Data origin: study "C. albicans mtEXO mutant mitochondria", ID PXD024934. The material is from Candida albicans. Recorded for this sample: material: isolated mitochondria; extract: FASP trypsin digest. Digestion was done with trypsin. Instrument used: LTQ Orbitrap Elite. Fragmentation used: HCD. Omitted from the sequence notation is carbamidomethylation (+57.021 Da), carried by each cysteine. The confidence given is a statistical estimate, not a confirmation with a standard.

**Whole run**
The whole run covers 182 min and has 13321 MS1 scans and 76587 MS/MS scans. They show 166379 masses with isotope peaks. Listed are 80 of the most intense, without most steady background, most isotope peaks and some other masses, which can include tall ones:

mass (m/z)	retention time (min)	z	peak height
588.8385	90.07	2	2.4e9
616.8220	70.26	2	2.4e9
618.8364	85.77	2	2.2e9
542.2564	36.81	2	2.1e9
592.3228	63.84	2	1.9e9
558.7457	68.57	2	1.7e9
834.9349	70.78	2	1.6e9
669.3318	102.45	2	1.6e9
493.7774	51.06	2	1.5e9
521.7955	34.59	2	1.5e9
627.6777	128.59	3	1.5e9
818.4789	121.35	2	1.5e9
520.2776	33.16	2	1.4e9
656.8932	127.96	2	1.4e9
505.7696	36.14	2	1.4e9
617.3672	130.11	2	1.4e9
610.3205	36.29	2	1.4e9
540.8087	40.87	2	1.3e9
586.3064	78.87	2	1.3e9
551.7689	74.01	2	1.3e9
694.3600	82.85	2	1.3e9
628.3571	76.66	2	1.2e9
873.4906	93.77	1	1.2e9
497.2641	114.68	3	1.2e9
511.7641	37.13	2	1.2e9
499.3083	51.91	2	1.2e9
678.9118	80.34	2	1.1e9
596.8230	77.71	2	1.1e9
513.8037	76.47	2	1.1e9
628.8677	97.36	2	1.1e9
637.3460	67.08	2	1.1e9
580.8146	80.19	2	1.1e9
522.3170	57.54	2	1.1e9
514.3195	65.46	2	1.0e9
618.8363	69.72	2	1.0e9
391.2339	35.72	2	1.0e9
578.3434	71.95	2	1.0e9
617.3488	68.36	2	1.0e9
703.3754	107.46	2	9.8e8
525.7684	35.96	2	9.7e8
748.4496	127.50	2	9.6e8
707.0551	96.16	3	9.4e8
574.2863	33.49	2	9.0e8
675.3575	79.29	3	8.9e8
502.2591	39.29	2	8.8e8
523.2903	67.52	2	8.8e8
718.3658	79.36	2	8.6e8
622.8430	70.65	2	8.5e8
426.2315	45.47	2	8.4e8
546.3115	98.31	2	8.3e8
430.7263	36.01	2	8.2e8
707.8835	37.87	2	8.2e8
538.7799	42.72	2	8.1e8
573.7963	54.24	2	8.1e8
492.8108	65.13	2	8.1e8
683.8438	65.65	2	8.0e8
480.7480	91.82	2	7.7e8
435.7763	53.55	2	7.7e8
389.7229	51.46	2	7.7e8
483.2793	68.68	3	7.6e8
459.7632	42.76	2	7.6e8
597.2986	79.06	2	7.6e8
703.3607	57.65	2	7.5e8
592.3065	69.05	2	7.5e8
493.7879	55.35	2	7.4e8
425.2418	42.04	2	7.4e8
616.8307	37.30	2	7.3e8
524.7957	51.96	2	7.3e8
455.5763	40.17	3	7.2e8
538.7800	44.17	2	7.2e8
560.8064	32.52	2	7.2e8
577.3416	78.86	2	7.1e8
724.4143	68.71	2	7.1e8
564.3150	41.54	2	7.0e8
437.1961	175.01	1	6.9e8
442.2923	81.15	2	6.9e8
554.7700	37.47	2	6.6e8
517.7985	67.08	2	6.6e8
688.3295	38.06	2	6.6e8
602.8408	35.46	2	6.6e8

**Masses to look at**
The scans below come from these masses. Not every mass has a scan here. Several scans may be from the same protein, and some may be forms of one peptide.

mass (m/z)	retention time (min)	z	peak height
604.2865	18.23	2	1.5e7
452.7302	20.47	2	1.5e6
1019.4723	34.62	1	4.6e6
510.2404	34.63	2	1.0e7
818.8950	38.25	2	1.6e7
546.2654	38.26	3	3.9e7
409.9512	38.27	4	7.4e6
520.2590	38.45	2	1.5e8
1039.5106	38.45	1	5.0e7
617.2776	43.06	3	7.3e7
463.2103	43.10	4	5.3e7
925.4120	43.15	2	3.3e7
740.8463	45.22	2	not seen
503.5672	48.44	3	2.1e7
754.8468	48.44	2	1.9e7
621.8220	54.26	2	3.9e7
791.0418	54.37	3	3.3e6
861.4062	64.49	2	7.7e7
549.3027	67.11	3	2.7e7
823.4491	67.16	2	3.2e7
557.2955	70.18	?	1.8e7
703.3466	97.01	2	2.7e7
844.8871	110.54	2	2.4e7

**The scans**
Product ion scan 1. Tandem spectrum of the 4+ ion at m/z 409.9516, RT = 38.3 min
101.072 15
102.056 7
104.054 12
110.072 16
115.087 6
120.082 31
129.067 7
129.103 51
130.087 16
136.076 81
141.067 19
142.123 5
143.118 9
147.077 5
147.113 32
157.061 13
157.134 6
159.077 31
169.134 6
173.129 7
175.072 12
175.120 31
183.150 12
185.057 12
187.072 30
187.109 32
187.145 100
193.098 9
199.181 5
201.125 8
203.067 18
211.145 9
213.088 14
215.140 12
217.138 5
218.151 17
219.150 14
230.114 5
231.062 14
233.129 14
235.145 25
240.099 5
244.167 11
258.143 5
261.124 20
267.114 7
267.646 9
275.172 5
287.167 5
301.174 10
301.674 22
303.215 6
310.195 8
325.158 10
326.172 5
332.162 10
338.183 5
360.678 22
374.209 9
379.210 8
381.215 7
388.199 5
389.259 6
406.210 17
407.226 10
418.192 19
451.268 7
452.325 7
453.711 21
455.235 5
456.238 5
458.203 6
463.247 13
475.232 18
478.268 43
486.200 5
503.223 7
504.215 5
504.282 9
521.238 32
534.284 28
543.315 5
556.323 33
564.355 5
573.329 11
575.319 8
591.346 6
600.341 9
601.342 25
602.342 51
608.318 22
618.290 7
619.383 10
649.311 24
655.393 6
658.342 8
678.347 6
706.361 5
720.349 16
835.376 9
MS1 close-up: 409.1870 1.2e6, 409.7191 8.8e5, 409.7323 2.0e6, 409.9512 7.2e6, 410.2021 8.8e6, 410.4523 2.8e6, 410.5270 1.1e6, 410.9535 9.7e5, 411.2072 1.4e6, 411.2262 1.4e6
Peak assignments: 175.120 = y1 +R; 303.215 = y2 +K; 463.247 = y3 +C; 534.284 = y4 +A; 267.646 = y4^2+; 649.311 = y5 +D; 325.158 = y5^2+; 720.349 = y6 +A; 360.678 = y6^2+; 835.376 = y7 +D; 418.192 = y7^2+; 453.711 = y8^2+ +A; 406.210 = b3 +KYN; 521.238 = b4 +D; 261.124 = b4^2+; 618.290 = b5 +P; 388.199 = b3-H2O; 503.223 = b4-H2O; 504.215 = b4-NH3; 326.172 = internal-DPL; 136.076 = Y immonium
First choice: KYNDPLADADACKR - 99%

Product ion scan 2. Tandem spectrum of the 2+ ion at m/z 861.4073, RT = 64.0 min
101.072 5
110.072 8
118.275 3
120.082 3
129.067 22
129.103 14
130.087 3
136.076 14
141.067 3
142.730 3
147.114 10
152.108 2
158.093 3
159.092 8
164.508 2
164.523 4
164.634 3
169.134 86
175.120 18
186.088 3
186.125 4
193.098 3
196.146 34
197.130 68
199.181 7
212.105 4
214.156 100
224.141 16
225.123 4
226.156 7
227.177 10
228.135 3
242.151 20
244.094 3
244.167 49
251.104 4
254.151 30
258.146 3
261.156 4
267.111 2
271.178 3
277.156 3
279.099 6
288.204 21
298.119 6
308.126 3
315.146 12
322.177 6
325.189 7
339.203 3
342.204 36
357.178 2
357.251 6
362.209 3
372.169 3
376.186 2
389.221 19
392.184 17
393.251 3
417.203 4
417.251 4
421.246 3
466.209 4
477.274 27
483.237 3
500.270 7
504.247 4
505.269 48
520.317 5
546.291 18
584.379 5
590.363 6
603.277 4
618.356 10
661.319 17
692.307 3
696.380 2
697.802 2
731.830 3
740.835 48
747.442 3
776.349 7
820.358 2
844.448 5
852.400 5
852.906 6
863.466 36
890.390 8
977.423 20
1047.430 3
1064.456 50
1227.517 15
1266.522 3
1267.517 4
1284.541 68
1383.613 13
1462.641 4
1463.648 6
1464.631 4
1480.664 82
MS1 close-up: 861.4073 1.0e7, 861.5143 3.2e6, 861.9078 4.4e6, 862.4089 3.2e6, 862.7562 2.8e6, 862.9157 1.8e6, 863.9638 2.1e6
Peak assignments: 175.120 = y1 +R; 288.204 = y2 +I; 417.251 = y3 +E; 546.291 = y4 +E; 661.319 = y5 +D; 776.349 = y6 +D; 890.390 = y7 +N; 977.423 = y8 +S; 1064.456 = y9 +S; 1227.517 = y10 +Y; 1284.541 = y11 +G; 1383.613 = y12 +V; 692.307 = y12^2+; 1480.664 = y13 +P; 740.835 = y13^2+; 242.151 = b2 +QI; 339.203 = b3 +P; 158.093 = y1-NH3; 271.178 = y2-NH3; 1047.430 = y9-NH3; 1266.522 = y11-H2O; 1267.517 = y11-NH3; 1462.641 = y13-H2O; 1463.648 = y13-NH3; 731.830 = y13-H2O^2+; 224.141 = b2-H2O; 225.123 = b2-NH3; 322.177 = b3-NH3; 421.246 = b4-NH3; 101.072 = a1; 214.156 = a2; 852.400 = precursor-H2O^2+; 169.134 = internal-PV-CO; 197.130 = internal-PV; 251.104 = internal-YS; 254.151 = internal-PVG; 308.126 = internal-GYS; 504.247 = internal-PVGYS; 136.076 = Y immonium; 852.906 = precursor-H2O^2+ iso1
First choice: QIPVGYSSNDDEEIR - 99%

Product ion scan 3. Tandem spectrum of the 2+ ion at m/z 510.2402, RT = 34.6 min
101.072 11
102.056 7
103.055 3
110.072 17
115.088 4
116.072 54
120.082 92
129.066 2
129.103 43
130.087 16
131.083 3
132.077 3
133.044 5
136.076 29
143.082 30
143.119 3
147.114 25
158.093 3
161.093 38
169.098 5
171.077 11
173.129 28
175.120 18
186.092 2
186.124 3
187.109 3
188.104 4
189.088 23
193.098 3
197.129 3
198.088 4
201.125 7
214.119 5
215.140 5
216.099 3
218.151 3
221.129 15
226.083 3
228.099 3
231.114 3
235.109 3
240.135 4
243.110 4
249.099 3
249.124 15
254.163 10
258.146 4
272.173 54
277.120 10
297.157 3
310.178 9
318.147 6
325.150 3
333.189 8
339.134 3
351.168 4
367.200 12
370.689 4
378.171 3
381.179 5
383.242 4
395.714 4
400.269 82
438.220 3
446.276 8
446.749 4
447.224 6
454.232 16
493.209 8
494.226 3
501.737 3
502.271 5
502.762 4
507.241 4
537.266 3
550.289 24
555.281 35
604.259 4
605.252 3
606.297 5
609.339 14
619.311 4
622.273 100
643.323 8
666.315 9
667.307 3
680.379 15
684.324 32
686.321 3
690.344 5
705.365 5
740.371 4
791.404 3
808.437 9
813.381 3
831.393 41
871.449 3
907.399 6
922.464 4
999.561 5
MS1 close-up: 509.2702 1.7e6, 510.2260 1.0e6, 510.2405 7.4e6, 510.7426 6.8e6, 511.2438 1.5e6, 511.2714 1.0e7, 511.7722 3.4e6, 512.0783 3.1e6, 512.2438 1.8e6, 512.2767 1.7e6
Peak assignments: 147.114 = y1 +K; 310.178 = y2 +Y; 367.200 = y3 +G; 454.232 = y4 +S; 555.281 = y5 +T; 684.324 = y6 +E; 831.393 = y7 +F; 189.088 = b2 +ST; 129.103 = y1-H2O; 130.087 = y1-NH3; 537.266 = y5-H2O; 666.315 = y6-H2O; 813.381 = y7-H2O; 171.077 = b2-H2O; 318.147 = b3-H2O; 161.093 = a2; 378.171 = internal-TFE; 102.056 = E immonium; 120.082 = F immonium; 136.076 = Y immonium
First choice: STFETSGYK - 99%

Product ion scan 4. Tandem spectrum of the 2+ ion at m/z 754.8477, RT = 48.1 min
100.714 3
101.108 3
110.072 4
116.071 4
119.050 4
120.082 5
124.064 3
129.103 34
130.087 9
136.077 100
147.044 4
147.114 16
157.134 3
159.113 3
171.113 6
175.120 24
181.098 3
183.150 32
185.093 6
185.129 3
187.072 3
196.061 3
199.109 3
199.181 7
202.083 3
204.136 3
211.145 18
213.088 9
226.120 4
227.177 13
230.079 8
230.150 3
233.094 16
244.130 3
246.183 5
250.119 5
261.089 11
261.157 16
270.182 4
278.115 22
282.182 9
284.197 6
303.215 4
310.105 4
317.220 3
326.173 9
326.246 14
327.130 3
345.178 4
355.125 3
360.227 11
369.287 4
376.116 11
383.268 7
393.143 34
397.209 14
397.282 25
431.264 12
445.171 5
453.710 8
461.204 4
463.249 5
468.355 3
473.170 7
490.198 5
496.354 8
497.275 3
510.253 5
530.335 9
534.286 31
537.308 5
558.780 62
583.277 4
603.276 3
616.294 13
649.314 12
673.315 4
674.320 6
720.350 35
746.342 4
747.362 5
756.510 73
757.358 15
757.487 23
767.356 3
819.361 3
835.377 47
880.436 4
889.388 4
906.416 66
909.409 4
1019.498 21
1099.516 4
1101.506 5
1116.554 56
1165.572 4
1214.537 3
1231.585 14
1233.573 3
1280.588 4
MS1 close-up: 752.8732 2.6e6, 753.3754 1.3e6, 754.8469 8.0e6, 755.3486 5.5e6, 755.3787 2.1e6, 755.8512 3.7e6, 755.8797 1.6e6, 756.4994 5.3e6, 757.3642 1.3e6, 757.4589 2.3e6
Against scan 1, the neutral mass is about 128.10 Da lighter. Shared peaks include scan 1's y1, y2, y3, y4, y5, y6, y7 and y8^2+. Moved by the same mass: that scan's b3 to 278.115 (b2 here), b4 to 393.143 (b3 here), b5 to 490.198 (b4 here).
Peak assignments: 175.120 = y1 +R; 303.215 = y2 +K; 463.249 = y3 +C; 534.286 = y4 +A; 649.314 = y5 +D; 720.350 = y6 +A; 835.377 = y7 +D; 906.416 = y8 +A; 453.710 = y8^2+; 1019.498 = y9 +L; 510.253 = y9^2+; 1116.554 = y10 +P; 558.780 = y10^2+; 1231.585 = y11 +D; 616.294 = y11^2+; 673.315 = y12^2+ +N; 278.115 = b2 +YN; 393.143 = b3 +D; 490.198 = b4 +P; 603.276 = b5 +L; 674.320 = b6 +A; 889.388 = y8-NH3; 261.089 = b2-NH3; 376.116 = b3-NH3; 473.170 = b4-NH3; 250.119 = a2; 746.342 = precursor-NH3^2+; 157.134 = internal-LA-CO; 183.150 = internal-PL-CO; 185.093 = internal-DP-CO; 185.129 = internal-LA; 187.072 = internal-AD; 202.083 = internal-ND-CO; 211.145 = internal-PL; 213.088 = internal-DP; 230.079 = internal-ND; 282.182 = internal-PLA; 326.173 = internal-DPL; 327.130 = internal-NDP; 397.209 = internal-DPLA; 583.277 = internal-PLADAD; 101.108 = K immonium; 136.077 = Y immonium
First choice: YNDPLADADACKR - 99%

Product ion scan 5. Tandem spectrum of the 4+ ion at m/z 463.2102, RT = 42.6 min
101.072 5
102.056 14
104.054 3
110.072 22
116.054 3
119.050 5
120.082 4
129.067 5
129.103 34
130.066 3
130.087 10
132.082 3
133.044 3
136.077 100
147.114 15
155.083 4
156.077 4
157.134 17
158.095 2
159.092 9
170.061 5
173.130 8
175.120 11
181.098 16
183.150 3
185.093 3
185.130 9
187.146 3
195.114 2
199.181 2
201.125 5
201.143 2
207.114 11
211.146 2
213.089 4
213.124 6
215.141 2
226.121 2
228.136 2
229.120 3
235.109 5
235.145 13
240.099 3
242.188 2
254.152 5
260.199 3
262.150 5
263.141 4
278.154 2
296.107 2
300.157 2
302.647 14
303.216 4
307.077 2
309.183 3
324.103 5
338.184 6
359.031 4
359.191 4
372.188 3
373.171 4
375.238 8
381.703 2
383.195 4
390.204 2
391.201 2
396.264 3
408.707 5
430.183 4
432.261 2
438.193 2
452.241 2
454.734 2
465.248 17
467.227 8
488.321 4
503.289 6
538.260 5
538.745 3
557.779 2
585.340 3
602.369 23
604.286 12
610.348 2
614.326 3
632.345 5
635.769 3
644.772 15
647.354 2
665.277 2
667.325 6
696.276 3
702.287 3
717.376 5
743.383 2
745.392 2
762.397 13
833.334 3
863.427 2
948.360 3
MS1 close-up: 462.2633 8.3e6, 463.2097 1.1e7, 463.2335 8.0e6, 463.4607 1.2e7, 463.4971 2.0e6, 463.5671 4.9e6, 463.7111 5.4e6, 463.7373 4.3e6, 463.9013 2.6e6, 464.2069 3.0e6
Peak assignments: 147.114 = y1 +K; 278.154 = y2 +M; 696.276 = y5 +EEC; 833.334 = y6 +H; 948.360 = y7 +D; 644.772 = y10^2+ +PDK; 430.183 = y10^3+; 702.287 = y11^2+ +D; 263.141 = b2 +VY; 129.103 = y1-H2O; 130.087 = y1-NH3; 635.769 = y10-H2O^2+; 235.145 = a2; 300.157 = internal-AID; 102.056 = E immonium; 104.054 = M immonium; 110.072 = H immonium; 133.044 = C(cam) immonium; 136.077 = Y immonium
First choice: VYAIDPDKDHEECMK - 99%

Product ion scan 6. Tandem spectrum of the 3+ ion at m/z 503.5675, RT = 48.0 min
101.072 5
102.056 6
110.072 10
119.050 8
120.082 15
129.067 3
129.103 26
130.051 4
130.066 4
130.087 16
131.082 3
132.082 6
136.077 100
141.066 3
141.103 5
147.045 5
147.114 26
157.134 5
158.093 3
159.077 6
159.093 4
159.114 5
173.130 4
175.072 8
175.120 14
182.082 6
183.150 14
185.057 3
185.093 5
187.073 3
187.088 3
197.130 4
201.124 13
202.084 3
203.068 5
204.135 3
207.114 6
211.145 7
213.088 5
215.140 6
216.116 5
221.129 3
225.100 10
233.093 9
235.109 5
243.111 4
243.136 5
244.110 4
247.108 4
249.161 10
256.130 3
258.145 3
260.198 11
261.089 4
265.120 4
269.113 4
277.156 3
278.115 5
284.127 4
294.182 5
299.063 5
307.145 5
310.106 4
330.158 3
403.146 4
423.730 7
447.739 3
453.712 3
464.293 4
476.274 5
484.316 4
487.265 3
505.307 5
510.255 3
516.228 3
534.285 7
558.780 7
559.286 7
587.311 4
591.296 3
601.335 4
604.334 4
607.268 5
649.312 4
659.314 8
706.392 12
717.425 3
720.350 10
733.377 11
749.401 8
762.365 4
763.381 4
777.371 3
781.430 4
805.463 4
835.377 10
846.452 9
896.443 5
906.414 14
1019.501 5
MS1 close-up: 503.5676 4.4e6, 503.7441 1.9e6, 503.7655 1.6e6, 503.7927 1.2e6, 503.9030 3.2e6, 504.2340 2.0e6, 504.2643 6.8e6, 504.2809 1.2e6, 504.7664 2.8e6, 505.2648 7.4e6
Same neutral mass as scan 4, at another charge and at about the same time. Recurring here: that scan's y5, y6, y7, y8, y8^2+, y9, y9^2+ and y10^2+.
Peak assignments: 175.120 = y1 +R; 534.285 = y4 +ACK; 649.312 = y5 +D; 720.350 = y6 +A; 835.377 = y7 +D; 906.414 = y8 +A; 453.712 = y8^2+; 1019.501 = y9 +L; 510.255 = y9^2+; 558.780 = y10^2+ +P; 278.115 = b2 +YN; 158.093 = y1-NH3; 261.089 = b2-NH3; 136.077 = Y immonium; 559.286 = y10^2+ iso1
First choice: YNDPLADADACKR - 99%

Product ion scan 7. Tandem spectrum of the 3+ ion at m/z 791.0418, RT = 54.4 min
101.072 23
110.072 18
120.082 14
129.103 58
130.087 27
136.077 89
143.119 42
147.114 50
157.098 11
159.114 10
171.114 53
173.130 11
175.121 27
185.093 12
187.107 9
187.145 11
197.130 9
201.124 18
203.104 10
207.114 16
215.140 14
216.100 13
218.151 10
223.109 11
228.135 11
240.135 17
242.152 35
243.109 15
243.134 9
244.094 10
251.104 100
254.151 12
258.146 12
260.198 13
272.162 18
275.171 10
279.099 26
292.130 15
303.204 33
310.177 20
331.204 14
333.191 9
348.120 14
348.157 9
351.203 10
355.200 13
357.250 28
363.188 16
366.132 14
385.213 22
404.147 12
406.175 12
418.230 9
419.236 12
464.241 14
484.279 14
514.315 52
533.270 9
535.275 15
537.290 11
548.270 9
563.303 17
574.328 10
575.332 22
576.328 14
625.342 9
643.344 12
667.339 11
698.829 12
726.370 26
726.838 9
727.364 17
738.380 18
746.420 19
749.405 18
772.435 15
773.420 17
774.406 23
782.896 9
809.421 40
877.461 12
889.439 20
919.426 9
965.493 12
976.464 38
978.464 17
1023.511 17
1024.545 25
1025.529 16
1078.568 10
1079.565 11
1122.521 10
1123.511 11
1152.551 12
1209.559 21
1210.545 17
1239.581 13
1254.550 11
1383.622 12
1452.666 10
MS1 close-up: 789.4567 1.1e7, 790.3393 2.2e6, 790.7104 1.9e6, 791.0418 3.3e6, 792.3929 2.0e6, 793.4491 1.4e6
Peak assignments: 147.114 = y1 +K; 514.315 = y4 +PNR; 978.464 = y8; 1122.521 = y10 +SG; 1209.559 = y11 +S; 1452.666 = y14 +GSV; 726.838 = y14^2+; 919.426 = y18^2+; 171.114 = b2 +GI; 242.152 = b3 +A; 533.270 = b5 +YQ; 129.103 = y1-H2O; 130.087 = y1-NH3; 143.119 = a2; 216.100 = internal-AGS; 101.072 = Q immonium; 136.077 = Y immonium
First choice: GIAYQQDAAGSVSSGYDADPNRK with an M+1 precursor - 90%

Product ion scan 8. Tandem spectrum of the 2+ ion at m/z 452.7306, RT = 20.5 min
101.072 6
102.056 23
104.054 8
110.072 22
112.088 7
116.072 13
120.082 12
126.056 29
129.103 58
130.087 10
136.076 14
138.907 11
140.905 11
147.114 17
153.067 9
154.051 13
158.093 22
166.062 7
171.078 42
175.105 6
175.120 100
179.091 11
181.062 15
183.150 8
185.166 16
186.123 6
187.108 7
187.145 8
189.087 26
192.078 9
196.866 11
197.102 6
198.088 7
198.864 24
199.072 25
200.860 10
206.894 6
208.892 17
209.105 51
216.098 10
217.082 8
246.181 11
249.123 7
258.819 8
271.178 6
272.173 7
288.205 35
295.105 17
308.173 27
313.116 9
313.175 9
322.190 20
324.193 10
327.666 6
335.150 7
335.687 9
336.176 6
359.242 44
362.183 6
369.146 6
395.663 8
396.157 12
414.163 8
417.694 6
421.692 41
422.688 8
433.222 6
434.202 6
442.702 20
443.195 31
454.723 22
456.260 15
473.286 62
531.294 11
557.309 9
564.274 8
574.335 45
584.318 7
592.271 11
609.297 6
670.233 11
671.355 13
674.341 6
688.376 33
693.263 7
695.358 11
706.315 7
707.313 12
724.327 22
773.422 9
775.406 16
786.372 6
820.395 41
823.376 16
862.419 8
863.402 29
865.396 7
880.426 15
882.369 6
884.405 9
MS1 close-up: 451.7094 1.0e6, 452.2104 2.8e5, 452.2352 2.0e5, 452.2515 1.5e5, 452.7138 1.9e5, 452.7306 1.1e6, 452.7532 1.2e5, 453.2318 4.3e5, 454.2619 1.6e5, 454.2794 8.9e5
Peak assignments: 175.120 = y1 +R; 288.205 = y2 +L; 359.242 = y3 +A; 473.286 = y4 +N; 574.335 = y5 +T; 688.376 = y6 +N; 775.406 = y7 +S; 217.082 = b2 +ES; 158.093 = y1-NH3; 271.178 = y2-NH3; 456.260 = y4-NH3; 557.309 = y5-NH3; 671.355 = y6-NH3; 335.687 = y6-H2O^2+; 336.176 = y6-NH3^2+; 199.072 = b2-H2O; 313.116 = b3-H2O; 414.163 = b4-H2O; 102.056 = a1; 189.087 = a2; 112.088 = R-NH3 immonium
First choice: ESNTNALR - 99%

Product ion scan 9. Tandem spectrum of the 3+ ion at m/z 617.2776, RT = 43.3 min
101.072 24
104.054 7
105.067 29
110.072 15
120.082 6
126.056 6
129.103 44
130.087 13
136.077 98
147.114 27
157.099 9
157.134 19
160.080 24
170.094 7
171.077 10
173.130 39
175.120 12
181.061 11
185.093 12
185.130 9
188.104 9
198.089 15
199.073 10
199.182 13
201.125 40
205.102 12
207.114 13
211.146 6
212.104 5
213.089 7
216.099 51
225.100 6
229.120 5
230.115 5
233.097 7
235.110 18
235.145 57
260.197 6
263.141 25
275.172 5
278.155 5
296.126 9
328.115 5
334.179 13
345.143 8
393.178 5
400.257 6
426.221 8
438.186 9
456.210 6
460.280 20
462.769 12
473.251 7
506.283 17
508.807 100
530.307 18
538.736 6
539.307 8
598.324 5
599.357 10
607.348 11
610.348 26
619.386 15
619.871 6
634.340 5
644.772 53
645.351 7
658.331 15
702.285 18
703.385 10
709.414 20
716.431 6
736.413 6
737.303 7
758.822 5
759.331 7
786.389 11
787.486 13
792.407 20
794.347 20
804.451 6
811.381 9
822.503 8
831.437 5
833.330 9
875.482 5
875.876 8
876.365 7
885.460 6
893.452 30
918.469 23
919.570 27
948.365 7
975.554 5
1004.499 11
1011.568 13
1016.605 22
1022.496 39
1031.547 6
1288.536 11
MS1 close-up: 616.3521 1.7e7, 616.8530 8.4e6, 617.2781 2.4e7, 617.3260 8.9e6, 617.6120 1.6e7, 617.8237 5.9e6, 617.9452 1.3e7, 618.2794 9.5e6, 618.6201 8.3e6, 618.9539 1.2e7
The same neutral mass as scan 5, at another charge. Shared peaks include scan 5's b2, y1, y2, y6, y7, y10^2+ and y11^2+.
Peak assignments: 147.114 = y1 +K; 278.155 = y2 +M; 438.186 = y3 +C; 833.330 = y6 +HEE; 948.365 = y7 +D; 538.736 = y8^2+ +K; 1288.536 = y10 +PD; 644.772 = y10^2+; 702.285 = y11^2+ +D; 758.822 = y12^2+ +I; 794.347 = y13^2+ +A; 875.876 = y14^2+ +Y; 263.141 = b2 +VY; 334.179 = b3 +A; 129.103 = y1-H2O; 130.087 = y1-NH3; 235.145 = a2; 328.115 = internal-DPD; 456.210 = internal-DPDK; 104.054 = M immonium; 110.072 = H immonium; 136.077 = Y immonium
First choice: VYAIDPDKDHEECMK - 99%
Likely also present: QSPPLVALHNR, 2+, precursor 616.35. Ions: 175.120 = y1; 216.099 = b2; 426.221 = y3; 539.307 = y4; 610.348 = y5; 709.414 = y6; 822.503 = y7; 1016.605 = y9

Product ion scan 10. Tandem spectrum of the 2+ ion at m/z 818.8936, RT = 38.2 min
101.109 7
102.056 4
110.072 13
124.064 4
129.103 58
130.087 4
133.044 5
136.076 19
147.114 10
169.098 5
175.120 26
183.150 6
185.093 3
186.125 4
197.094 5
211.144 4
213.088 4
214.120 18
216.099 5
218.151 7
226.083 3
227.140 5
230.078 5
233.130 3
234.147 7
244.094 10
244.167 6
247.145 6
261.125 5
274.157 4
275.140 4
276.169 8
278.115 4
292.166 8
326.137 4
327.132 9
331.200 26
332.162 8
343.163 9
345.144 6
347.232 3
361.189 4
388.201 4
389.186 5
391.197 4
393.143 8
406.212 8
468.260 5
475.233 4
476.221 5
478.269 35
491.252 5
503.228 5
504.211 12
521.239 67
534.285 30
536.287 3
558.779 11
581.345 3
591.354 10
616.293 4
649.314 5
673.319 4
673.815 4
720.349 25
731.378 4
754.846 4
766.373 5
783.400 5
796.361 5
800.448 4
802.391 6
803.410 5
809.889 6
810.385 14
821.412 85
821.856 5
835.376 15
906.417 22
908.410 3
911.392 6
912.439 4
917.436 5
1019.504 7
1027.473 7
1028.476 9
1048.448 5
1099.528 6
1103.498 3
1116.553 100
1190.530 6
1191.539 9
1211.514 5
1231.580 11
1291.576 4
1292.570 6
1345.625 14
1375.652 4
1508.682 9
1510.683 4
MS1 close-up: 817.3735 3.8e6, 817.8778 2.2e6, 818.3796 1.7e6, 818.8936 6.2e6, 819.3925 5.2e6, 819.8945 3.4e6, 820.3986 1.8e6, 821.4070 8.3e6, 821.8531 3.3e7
Same neutral mass as scan 1, at another charge and at about the same time. The peaks in common include scan 1's b3, b4, y1, y4, y5, y6 and y7.
Peak assignments: 175.120 = y1 +R; 534.285 = y4 +ACK; 649.314 = y5 +D; 720.349 = y6 +A; 835.376 = y7 +D; 906.417 = y8 +A; 1019.504 = y9 +L; 1116.553 = y10 +P; 558.779 = y10^2+; 1231.580 = y11 +D; 616.293 = y11^2+; 1345.625 = y12 +N; 673.319 = y12^2+; 1508.682 = y13 +Y; 754.846 = y13^2+; 292.166 = b2 +KY; 406.212 = b3 +N; 521.239 = b4 +D; 731.378 = b6 +PL; 917.436 = b8 +AD; 1103.498 = b10 +AD; 1099.528 = y10-NH3; 274.157 = b2-H2O; 275.140 = b2-NH3; 388.201 = b3-H2O; 389.186 = b3-NH3; 503.228 = b4-H2O; 504.211 = b4-NH3; 101.109 = a1; 809.889 = precursor-H2O^2+; 810.385 = precursor-NH3^2+; 183.150 = internal-PL-CO; 185.093 = internal-DP-CO; 211.144 = internal-PL; 213.088 = internal-DP; 230.078 = internal-ND; 278.115 = internal-YN; 327.132 = internal-NDP; 393.143 = internal-YND; 133.044 = C(cam) immonium; 136.076 = Y immonium; 673.815 = y12^2+ iso1
First choice: KYNDPLADADACKR - 99%

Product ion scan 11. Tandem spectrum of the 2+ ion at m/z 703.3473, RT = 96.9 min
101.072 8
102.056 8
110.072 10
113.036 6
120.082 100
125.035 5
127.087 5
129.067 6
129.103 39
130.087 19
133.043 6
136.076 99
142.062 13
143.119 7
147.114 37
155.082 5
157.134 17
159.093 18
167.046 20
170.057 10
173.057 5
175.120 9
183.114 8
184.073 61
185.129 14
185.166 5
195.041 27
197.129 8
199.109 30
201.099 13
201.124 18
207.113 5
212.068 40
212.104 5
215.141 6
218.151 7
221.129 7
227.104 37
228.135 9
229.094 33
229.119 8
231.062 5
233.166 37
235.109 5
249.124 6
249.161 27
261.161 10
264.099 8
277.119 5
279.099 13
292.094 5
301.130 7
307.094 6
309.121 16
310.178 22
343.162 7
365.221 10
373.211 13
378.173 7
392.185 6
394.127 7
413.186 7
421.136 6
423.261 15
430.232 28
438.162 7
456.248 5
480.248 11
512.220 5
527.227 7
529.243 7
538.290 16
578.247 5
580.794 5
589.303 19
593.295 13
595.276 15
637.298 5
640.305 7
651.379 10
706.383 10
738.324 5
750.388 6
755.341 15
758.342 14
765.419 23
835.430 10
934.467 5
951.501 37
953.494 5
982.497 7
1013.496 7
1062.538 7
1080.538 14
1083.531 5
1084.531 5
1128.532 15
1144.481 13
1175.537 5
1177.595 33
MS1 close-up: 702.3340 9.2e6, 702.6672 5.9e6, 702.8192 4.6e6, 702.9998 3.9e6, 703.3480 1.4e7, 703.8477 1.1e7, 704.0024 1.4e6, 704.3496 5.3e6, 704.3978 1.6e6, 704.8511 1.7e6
Peak assignments: 147.114 = y1 +K; 310.178 = y2 +Y; 423.261 = y3 +L; 538.290 = y4 +D; 651.379 = y5 +L; 765.419 = y6 +N; 951.501 = y7 +W; 1080.538 = y8 +E; 1177.595 = y9 +P; 589.303 = y9^2+; 229.094 = b2 +NN; 129.103 = y1-H2O; 130.087 = y1-NH3; 934.467 = y7-NH3; 1062.538 = y8-H2O; 580.794 = y9-NH3^2+; 212.068 = b2-NH3; 309.121 = b3-NH3; 438.162 = b4-NH3; 201.099 = a2; 343.162 = internal-NLD; 392.185 = internal-DLY; 413.186 = internal-PEW; 456.248 = internal-NLDL; 527.227 = internal-NPEW; 529.243 = internal-WNLD; 755.341 = internal-PEWNLD; 102.056 = E immonium; 136.076 = Y immonium; 159.093 = W immonium
First choice: NNPEWNLDLYK - 99%

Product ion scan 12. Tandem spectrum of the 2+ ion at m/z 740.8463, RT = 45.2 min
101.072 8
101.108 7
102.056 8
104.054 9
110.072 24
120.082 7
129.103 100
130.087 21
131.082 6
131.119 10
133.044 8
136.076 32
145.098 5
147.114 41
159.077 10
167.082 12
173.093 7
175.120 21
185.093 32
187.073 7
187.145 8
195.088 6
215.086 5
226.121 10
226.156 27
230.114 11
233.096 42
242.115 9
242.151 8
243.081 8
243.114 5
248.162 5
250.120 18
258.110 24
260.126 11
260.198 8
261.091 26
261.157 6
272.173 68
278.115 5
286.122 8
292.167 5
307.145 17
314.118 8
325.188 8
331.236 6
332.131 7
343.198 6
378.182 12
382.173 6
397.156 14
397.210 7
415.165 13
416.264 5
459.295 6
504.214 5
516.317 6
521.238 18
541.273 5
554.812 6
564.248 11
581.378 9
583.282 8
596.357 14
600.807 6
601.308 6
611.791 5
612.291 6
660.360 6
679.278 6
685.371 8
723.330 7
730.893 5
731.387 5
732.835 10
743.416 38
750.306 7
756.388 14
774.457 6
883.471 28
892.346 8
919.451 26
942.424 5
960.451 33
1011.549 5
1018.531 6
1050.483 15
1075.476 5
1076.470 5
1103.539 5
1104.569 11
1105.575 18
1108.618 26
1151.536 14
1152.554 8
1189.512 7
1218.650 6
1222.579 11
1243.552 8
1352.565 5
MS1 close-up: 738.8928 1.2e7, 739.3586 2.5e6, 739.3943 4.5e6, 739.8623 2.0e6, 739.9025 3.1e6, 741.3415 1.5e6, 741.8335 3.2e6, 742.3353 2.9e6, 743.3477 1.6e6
Against scan 10, the neutral mass is about 156.09 Da lighter. Shared peaks include that scan's b2 and b4. Shifted by that mass: scan 10's y4 to 378.182 (y3 here), y6 to 564.248 (y5 here), y7 to 679.278 (y6 here), y8 to 750.306 (y7 here), y10 to 960.451 (y9 here).
Peak assignments: 147.114 = y1 +K; 307.145 = y2 +C; 378.182 = y3 +A; 564.248 = y5 +AD; 679.278 = y6 +D; 750.306 = y7 +A; 960.451 = y9 +PL; 1075.476 = y10 +D; 1189.512 = y11 +N; 292.167 = b2 +KY; 521.238 = b4 +ND; 129.103 = y1-H2O; 130.087 = y1-NH3; 504.214 = b4-NH3; 101.108 = a1; 133.044 = C(cam) immonium; 136.076 = Y immonium; 1076.470 = y10 iso1
First choice: KYNDPLADADACK - 99%
Likely also present: EMATMYCHQALK, 2+, precursor 741.83. Ions: 260.198 = y2; 261.091 = b2; 331.236 = y3; 332.131 = b3; 459.295 = y4; 596.357 = y5; 756.388 = y6; 919.451 = y7; 1151.536 = y9; 1222.579 = y10

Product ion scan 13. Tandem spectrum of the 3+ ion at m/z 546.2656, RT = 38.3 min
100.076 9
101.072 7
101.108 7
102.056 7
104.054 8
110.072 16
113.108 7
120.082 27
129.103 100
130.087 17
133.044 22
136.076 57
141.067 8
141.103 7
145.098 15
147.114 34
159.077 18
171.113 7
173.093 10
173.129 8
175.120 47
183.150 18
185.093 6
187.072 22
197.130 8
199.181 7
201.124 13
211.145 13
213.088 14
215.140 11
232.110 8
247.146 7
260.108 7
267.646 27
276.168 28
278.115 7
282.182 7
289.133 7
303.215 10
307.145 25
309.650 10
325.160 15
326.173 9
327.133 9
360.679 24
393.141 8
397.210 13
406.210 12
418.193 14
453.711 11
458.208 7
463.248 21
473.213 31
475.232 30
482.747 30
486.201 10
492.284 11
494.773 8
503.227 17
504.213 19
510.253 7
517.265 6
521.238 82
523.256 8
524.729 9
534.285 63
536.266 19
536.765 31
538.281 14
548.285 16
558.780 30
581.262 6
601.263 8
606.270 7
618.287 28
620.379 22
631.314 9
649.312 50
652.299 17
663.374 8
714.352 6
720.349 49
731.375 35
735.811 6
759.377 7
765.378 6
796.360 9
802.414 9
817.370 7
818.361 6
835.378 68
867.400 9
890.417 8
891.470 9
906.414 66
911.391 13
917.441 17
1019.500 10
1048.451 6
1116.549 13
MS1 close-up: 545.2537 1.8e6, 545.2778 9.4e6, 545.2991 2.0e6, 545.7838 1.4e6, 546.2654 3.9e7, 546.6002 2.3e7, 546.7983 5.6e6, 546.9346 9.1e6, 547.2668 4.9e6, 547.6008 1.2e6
Same neutral mass as scan 1, at another charge and at about the same time. Recurring here: that scan's y4^2+, y5, y5^2+, y6, y6^2+, y7, y7^2+ and y8^2+.
Peak assignments: 175.120 = y1 +R; 303.215 = y2 +K; 463.248 = y3 +C; 534.285 = y4 +A; 267.646 = y4^2+; 649.312 = y5 +D; 325.160 = y5^2+; 720.349 = y6 +A; 360.679 = y6^2+; 835.378 = y7 +D; 418.193 = y7^2+; 906.414 = y8 +A; 453.711 = y8^2+; 1019.500 = y9 +L; 510.253 = y9^2+; 1116.549 = y10 +P; 558.780 = y10^2+; 406.210 = b3 +KYN; 521.238 = b4 +D; 618.287 = b5 +P; 309.650 = b5^2+; 731.375 = b6 +L; 802.414 = b7 +A; 917.441 = b8 +D; 817.370 = y7-H2O; 503.227 = b4-H2O; 504.213 = b4-NH3; 601.263 = b5-NH3; 714.352 = b6-NH3; 101.108 = a1; 159.077 = internal-AD-CO; 183.150 = internal-PL-CO; 185.093 = internal-DP-CO; 187.072 = internal-AD; 211.145 = internal-PL; 213.088 = internal-DP; 278.115 = internal-YN; 282.182 = internal-PLA; 289.133 = internal-CK; 326.173 = internal-DPL; 327.133 = internal-NDP; 393.141 = internal-YND; 397.210 = internal-DPLA; 133.044 = C(cam) immonium; 136.076 = Y immonium
First choice: KYNDPLADADACKR - 99%

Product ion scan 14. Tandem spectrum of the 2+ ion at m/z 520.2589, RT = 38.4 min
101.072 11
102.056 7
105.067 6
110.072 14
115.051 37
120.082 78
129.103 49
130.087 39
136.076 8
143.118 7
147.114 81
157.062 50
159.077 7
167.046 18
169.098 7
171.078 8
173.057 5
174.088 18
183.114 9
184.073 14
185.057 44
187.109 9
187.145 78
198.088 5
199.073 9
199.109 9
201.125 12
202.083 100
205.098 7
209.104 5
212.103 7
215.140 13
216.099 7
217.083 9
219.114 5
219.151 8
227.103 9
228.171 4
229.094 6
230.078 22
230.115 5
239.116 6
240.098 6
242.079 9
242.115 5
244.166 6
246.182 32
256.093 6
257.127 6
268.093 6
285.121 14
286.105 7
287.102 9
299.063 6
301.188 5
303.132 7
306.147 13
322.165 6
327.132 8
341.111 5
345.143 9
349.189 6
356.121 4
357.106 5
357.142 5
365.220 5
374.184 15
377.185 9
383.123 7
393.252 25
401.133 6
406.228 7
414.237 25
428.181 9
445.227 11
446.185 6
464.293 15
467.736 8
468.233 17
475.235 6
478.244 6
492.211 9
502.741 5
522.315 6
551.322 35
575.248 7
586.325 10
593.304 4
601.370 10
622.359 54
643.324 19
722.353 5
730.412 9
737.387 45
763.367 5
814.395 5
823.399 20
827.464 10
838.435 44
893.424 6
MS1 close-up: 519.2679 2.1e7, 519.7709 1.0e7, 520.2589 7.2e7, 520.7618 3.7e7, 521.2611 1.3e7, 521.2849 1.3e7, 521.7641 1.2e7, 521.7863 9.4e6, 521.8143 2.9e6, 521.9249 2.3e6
Peak assignments: 147.114 = y1 +K; 246.182 = y2 +V; 393.252 = y3 +F; 464.293 = y4 +A; 551.322 = y5 +S; 622.359 = y6 +A; 737.387 = y7 +D; 838.435 = y8 +T; 202.083 = b2 +SN; 303.132 = b3 +T; 129.103 = y1-H2O; 130.087 = y1-NH3; 228.171 = y2-H2O; 467.736 = y9-H2O^2+; 468.233 = y9-NH3^2+; 184.073 = b2-H2O; 185.057 = b2-NH3; 285.121 = b3-H2O; 286.105 = b3-NH3; 401.133 = b4-NH3; 174.088 = a2; 159.077 = internal-AS; 198.088 = internal-NT-H2O; 199.073 = internal-TD-H2O; 212.103 = internal-ASA-H2O; 216.099 = internal-NT; 217.083 = internal-TD; 219.114 = internal-AF; 230.115 = internal-ASA; 306.147 = internal-SAF; 345.143 = internal-DASA; 377.185 = internal-ASAF; 120.082 = F immonium
First choice: SNTDASAFVK - 99%

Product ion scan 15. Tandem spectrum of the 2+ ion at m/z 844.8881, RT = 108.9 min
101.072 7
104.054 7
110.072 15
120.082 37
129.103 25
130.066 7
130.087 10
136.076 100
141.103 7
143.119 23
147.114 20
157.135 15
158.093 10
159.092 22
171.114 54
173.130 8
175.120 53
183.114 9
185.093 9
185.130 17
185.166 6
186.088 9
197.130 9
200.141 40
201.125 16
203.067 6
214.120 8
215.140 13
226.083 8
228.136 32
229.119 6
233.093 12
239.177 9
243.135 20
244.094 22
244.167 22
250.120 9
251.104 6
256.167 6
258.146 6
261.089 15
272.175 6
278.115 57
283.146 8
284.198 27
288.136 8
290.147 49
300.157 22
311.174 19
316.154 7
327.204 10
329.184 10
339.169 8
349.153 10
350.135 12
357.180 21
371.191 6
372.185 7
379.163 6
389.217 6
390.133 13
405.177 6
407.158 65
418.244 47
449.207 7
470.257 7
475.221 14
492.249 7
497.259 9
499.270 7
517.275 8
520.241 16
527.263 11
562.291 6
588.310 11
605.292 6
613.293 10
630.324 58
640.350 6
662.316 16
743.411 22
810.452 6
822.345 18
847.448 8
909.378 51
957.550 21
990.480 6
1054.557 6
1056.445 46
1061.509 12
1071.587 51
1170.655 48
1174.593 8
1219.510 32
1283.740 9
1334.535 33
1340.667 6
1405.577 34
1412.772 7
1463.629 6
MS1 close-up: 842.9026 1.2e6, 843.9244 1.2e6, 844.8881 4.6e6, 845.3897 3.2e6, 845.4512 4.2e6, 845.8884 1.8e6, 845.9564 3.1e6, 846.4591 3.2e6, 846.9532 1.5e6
Peak assignments: 175.120 = y1 +R; 290.147 = y2 +D; 405.177 = y3 +D; 605.292 = y5 +SL; 662.316 = y6 +G; 822.345 = y7 +C; 909.378 = y8 +S; 1056.445 = y9 +F; 1219.510 = y10 +Y; 1334.535 = y11 +D; 1405.577 = y12 +A; 171.114 = b2 +VA; 284.198 = b3 +I; 158.093 = y1-NH3; 143.119 = a2; 256.167 = internal-AIA; 258.146 = internal-GSL; 300.157 = internal-IAD; 316.154 = internal-SLD; 350.135 = internal-ADY; 120.082 = F immonium; 136.076 = Y immonium
First choice: VAIADYFSCGSLDDR - 99%
Likely also present: YNEIVNLTLPDGSVR, 2+, precursor 845.45. Ions: 278.115 = b2; 407.158 = b3; 418.244 = y4; 520.241 = b4; 630.324 = y6; 743.411 = y7; 1071.587 = y10; 1170.655 = y11; 1283.740 = y12

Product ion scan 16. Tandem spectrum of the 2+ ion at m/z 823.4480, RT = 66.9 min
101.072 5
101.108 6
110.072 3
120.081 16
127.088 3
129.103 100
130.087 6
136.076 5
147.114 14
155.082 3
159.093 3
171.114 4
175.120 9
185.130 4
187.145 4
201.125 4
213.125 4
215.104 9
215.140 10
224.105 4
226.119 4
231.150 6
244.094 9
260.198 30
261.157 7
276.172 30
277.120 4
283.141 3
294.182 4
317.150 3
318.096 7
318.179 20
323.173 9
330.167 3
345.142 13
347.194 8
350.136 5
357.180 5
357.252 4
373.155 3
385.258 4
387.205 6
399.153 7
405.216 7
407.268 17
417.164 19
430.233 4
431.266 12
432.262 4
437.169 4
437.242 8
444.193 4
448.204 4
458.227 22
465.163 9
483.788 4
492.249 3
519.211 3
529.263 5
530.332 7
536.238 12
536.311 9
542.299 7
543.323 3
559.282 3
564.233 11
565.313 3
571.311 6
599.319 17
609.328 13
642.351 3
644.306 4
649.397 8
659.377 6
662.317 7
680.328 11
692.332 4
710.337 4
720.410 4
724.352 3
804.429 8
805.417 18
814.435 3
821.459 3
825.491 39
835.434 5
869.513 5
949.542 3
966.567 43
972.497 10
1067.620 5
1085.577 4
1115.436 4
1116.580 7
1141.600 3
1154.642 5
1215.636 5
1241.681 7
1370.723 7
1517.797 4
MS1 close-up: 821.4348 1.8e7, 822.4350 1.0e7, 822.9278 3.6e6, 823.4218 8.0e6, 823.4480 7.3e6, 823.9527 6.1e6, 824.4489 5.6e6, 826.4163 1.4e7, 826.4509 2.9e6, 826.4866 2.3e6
Peak assignments: 147.114 = y1 +K; 261.157 = y2 +N; 318.179 = y3 +G; 431.266 = y4 +I; 530.332 = y5 +V; 659.377 = y6 +E; 869.513 = y8 +PI; 966.567 = y9 +P; 483.788 = y9^2+; 1067.620 = y10 +T; 1154.642 = y11 +S; 1241.681 = y12 +S; 1370.723 = y13 +E; 1517.797 = y14 +F; 276.172 = b2 +KF; 405.216 = b3 +E; 492.249 = b4 +S; 680.328 = b6 +ST; 1215.636 = b11; 129.103 = y1-H2O; 130.087 = y1-NH3; 642.351 = y6-NH3; 949.542 = y9-NH3; 387.205 = b3-H2O; 662.317 = b6-H2O; 599.319 = b11-H2O^2+; 101.108 = a1; 814.435 = precursor-H2O^2+; 437.242 = internal-PPIE; 536.311 = internal-PPIEV; 649.397 = internal-PPIEVI; 120.081 = F immonium
First choice: KFESSTPPIEVIGNK - 99%

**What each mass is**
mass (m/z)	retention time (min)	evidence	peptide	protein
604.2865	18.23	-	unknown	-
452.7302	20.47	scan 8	ESNTNALR	a variant or close relative of PHR1
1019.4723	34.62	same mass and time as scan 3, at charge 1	STFETSGYK	PHR1
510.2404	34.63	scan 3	STFETSGYK	PHR1
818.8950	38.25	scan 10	KYNDPLADADACKR	PHR1
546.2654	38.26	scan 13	KYNDPLADADACKR	PHR1
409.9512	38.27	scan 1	KYNDPLADADACKR	PHR1
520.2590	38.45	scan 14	SNTDASAFVK	PHR1 (or a close relative)
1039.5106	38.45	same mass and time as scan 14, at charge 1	SNTDASAFVK	PHR1 (or a close relative)
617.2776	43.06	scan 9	VYAIDPDKDHEECMK	PHR1
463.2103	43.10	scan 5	VYAIDPDKDHEECMK	PHR1
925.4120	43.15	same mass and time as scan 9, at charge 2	VYAIDPDKDHEECMK	PHR1
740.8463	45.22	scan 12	KYNDPLADADACK	PHR1
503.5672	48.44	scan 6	YNDPLADADACKR	PHR1
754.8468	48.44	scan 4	YNDPLADADACKR	PHR1
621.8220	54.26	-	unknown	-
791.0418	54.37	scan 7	GIAYQQDAAGSVSSGYDADPNRK with an M+1 precursor	PHR1
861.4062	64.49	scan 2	QIPVGYSSNDDEEIR	PHR1
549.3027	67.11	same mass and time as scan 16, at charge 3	KFESSTPPIEVIGNK	a variant or close relative of PHR1
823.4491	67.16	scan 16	KFESSTPPIEVIGNK	a variant or close relative of PHR1
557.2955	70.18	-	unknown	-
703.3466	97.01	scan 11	NNPEWNLDLYK	PHR1
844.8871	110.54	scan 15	VAIADYFSCGSLDDR	PHR1

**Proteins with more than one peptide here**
- Scans 1, 2, 3, 4, 5, 6, 7, 8, 9, 10, 11, 12, 13, 14, 15 and 16: 12 peptides of pH-responsive protein 1 (PHR1, P43076) or of its close relatives.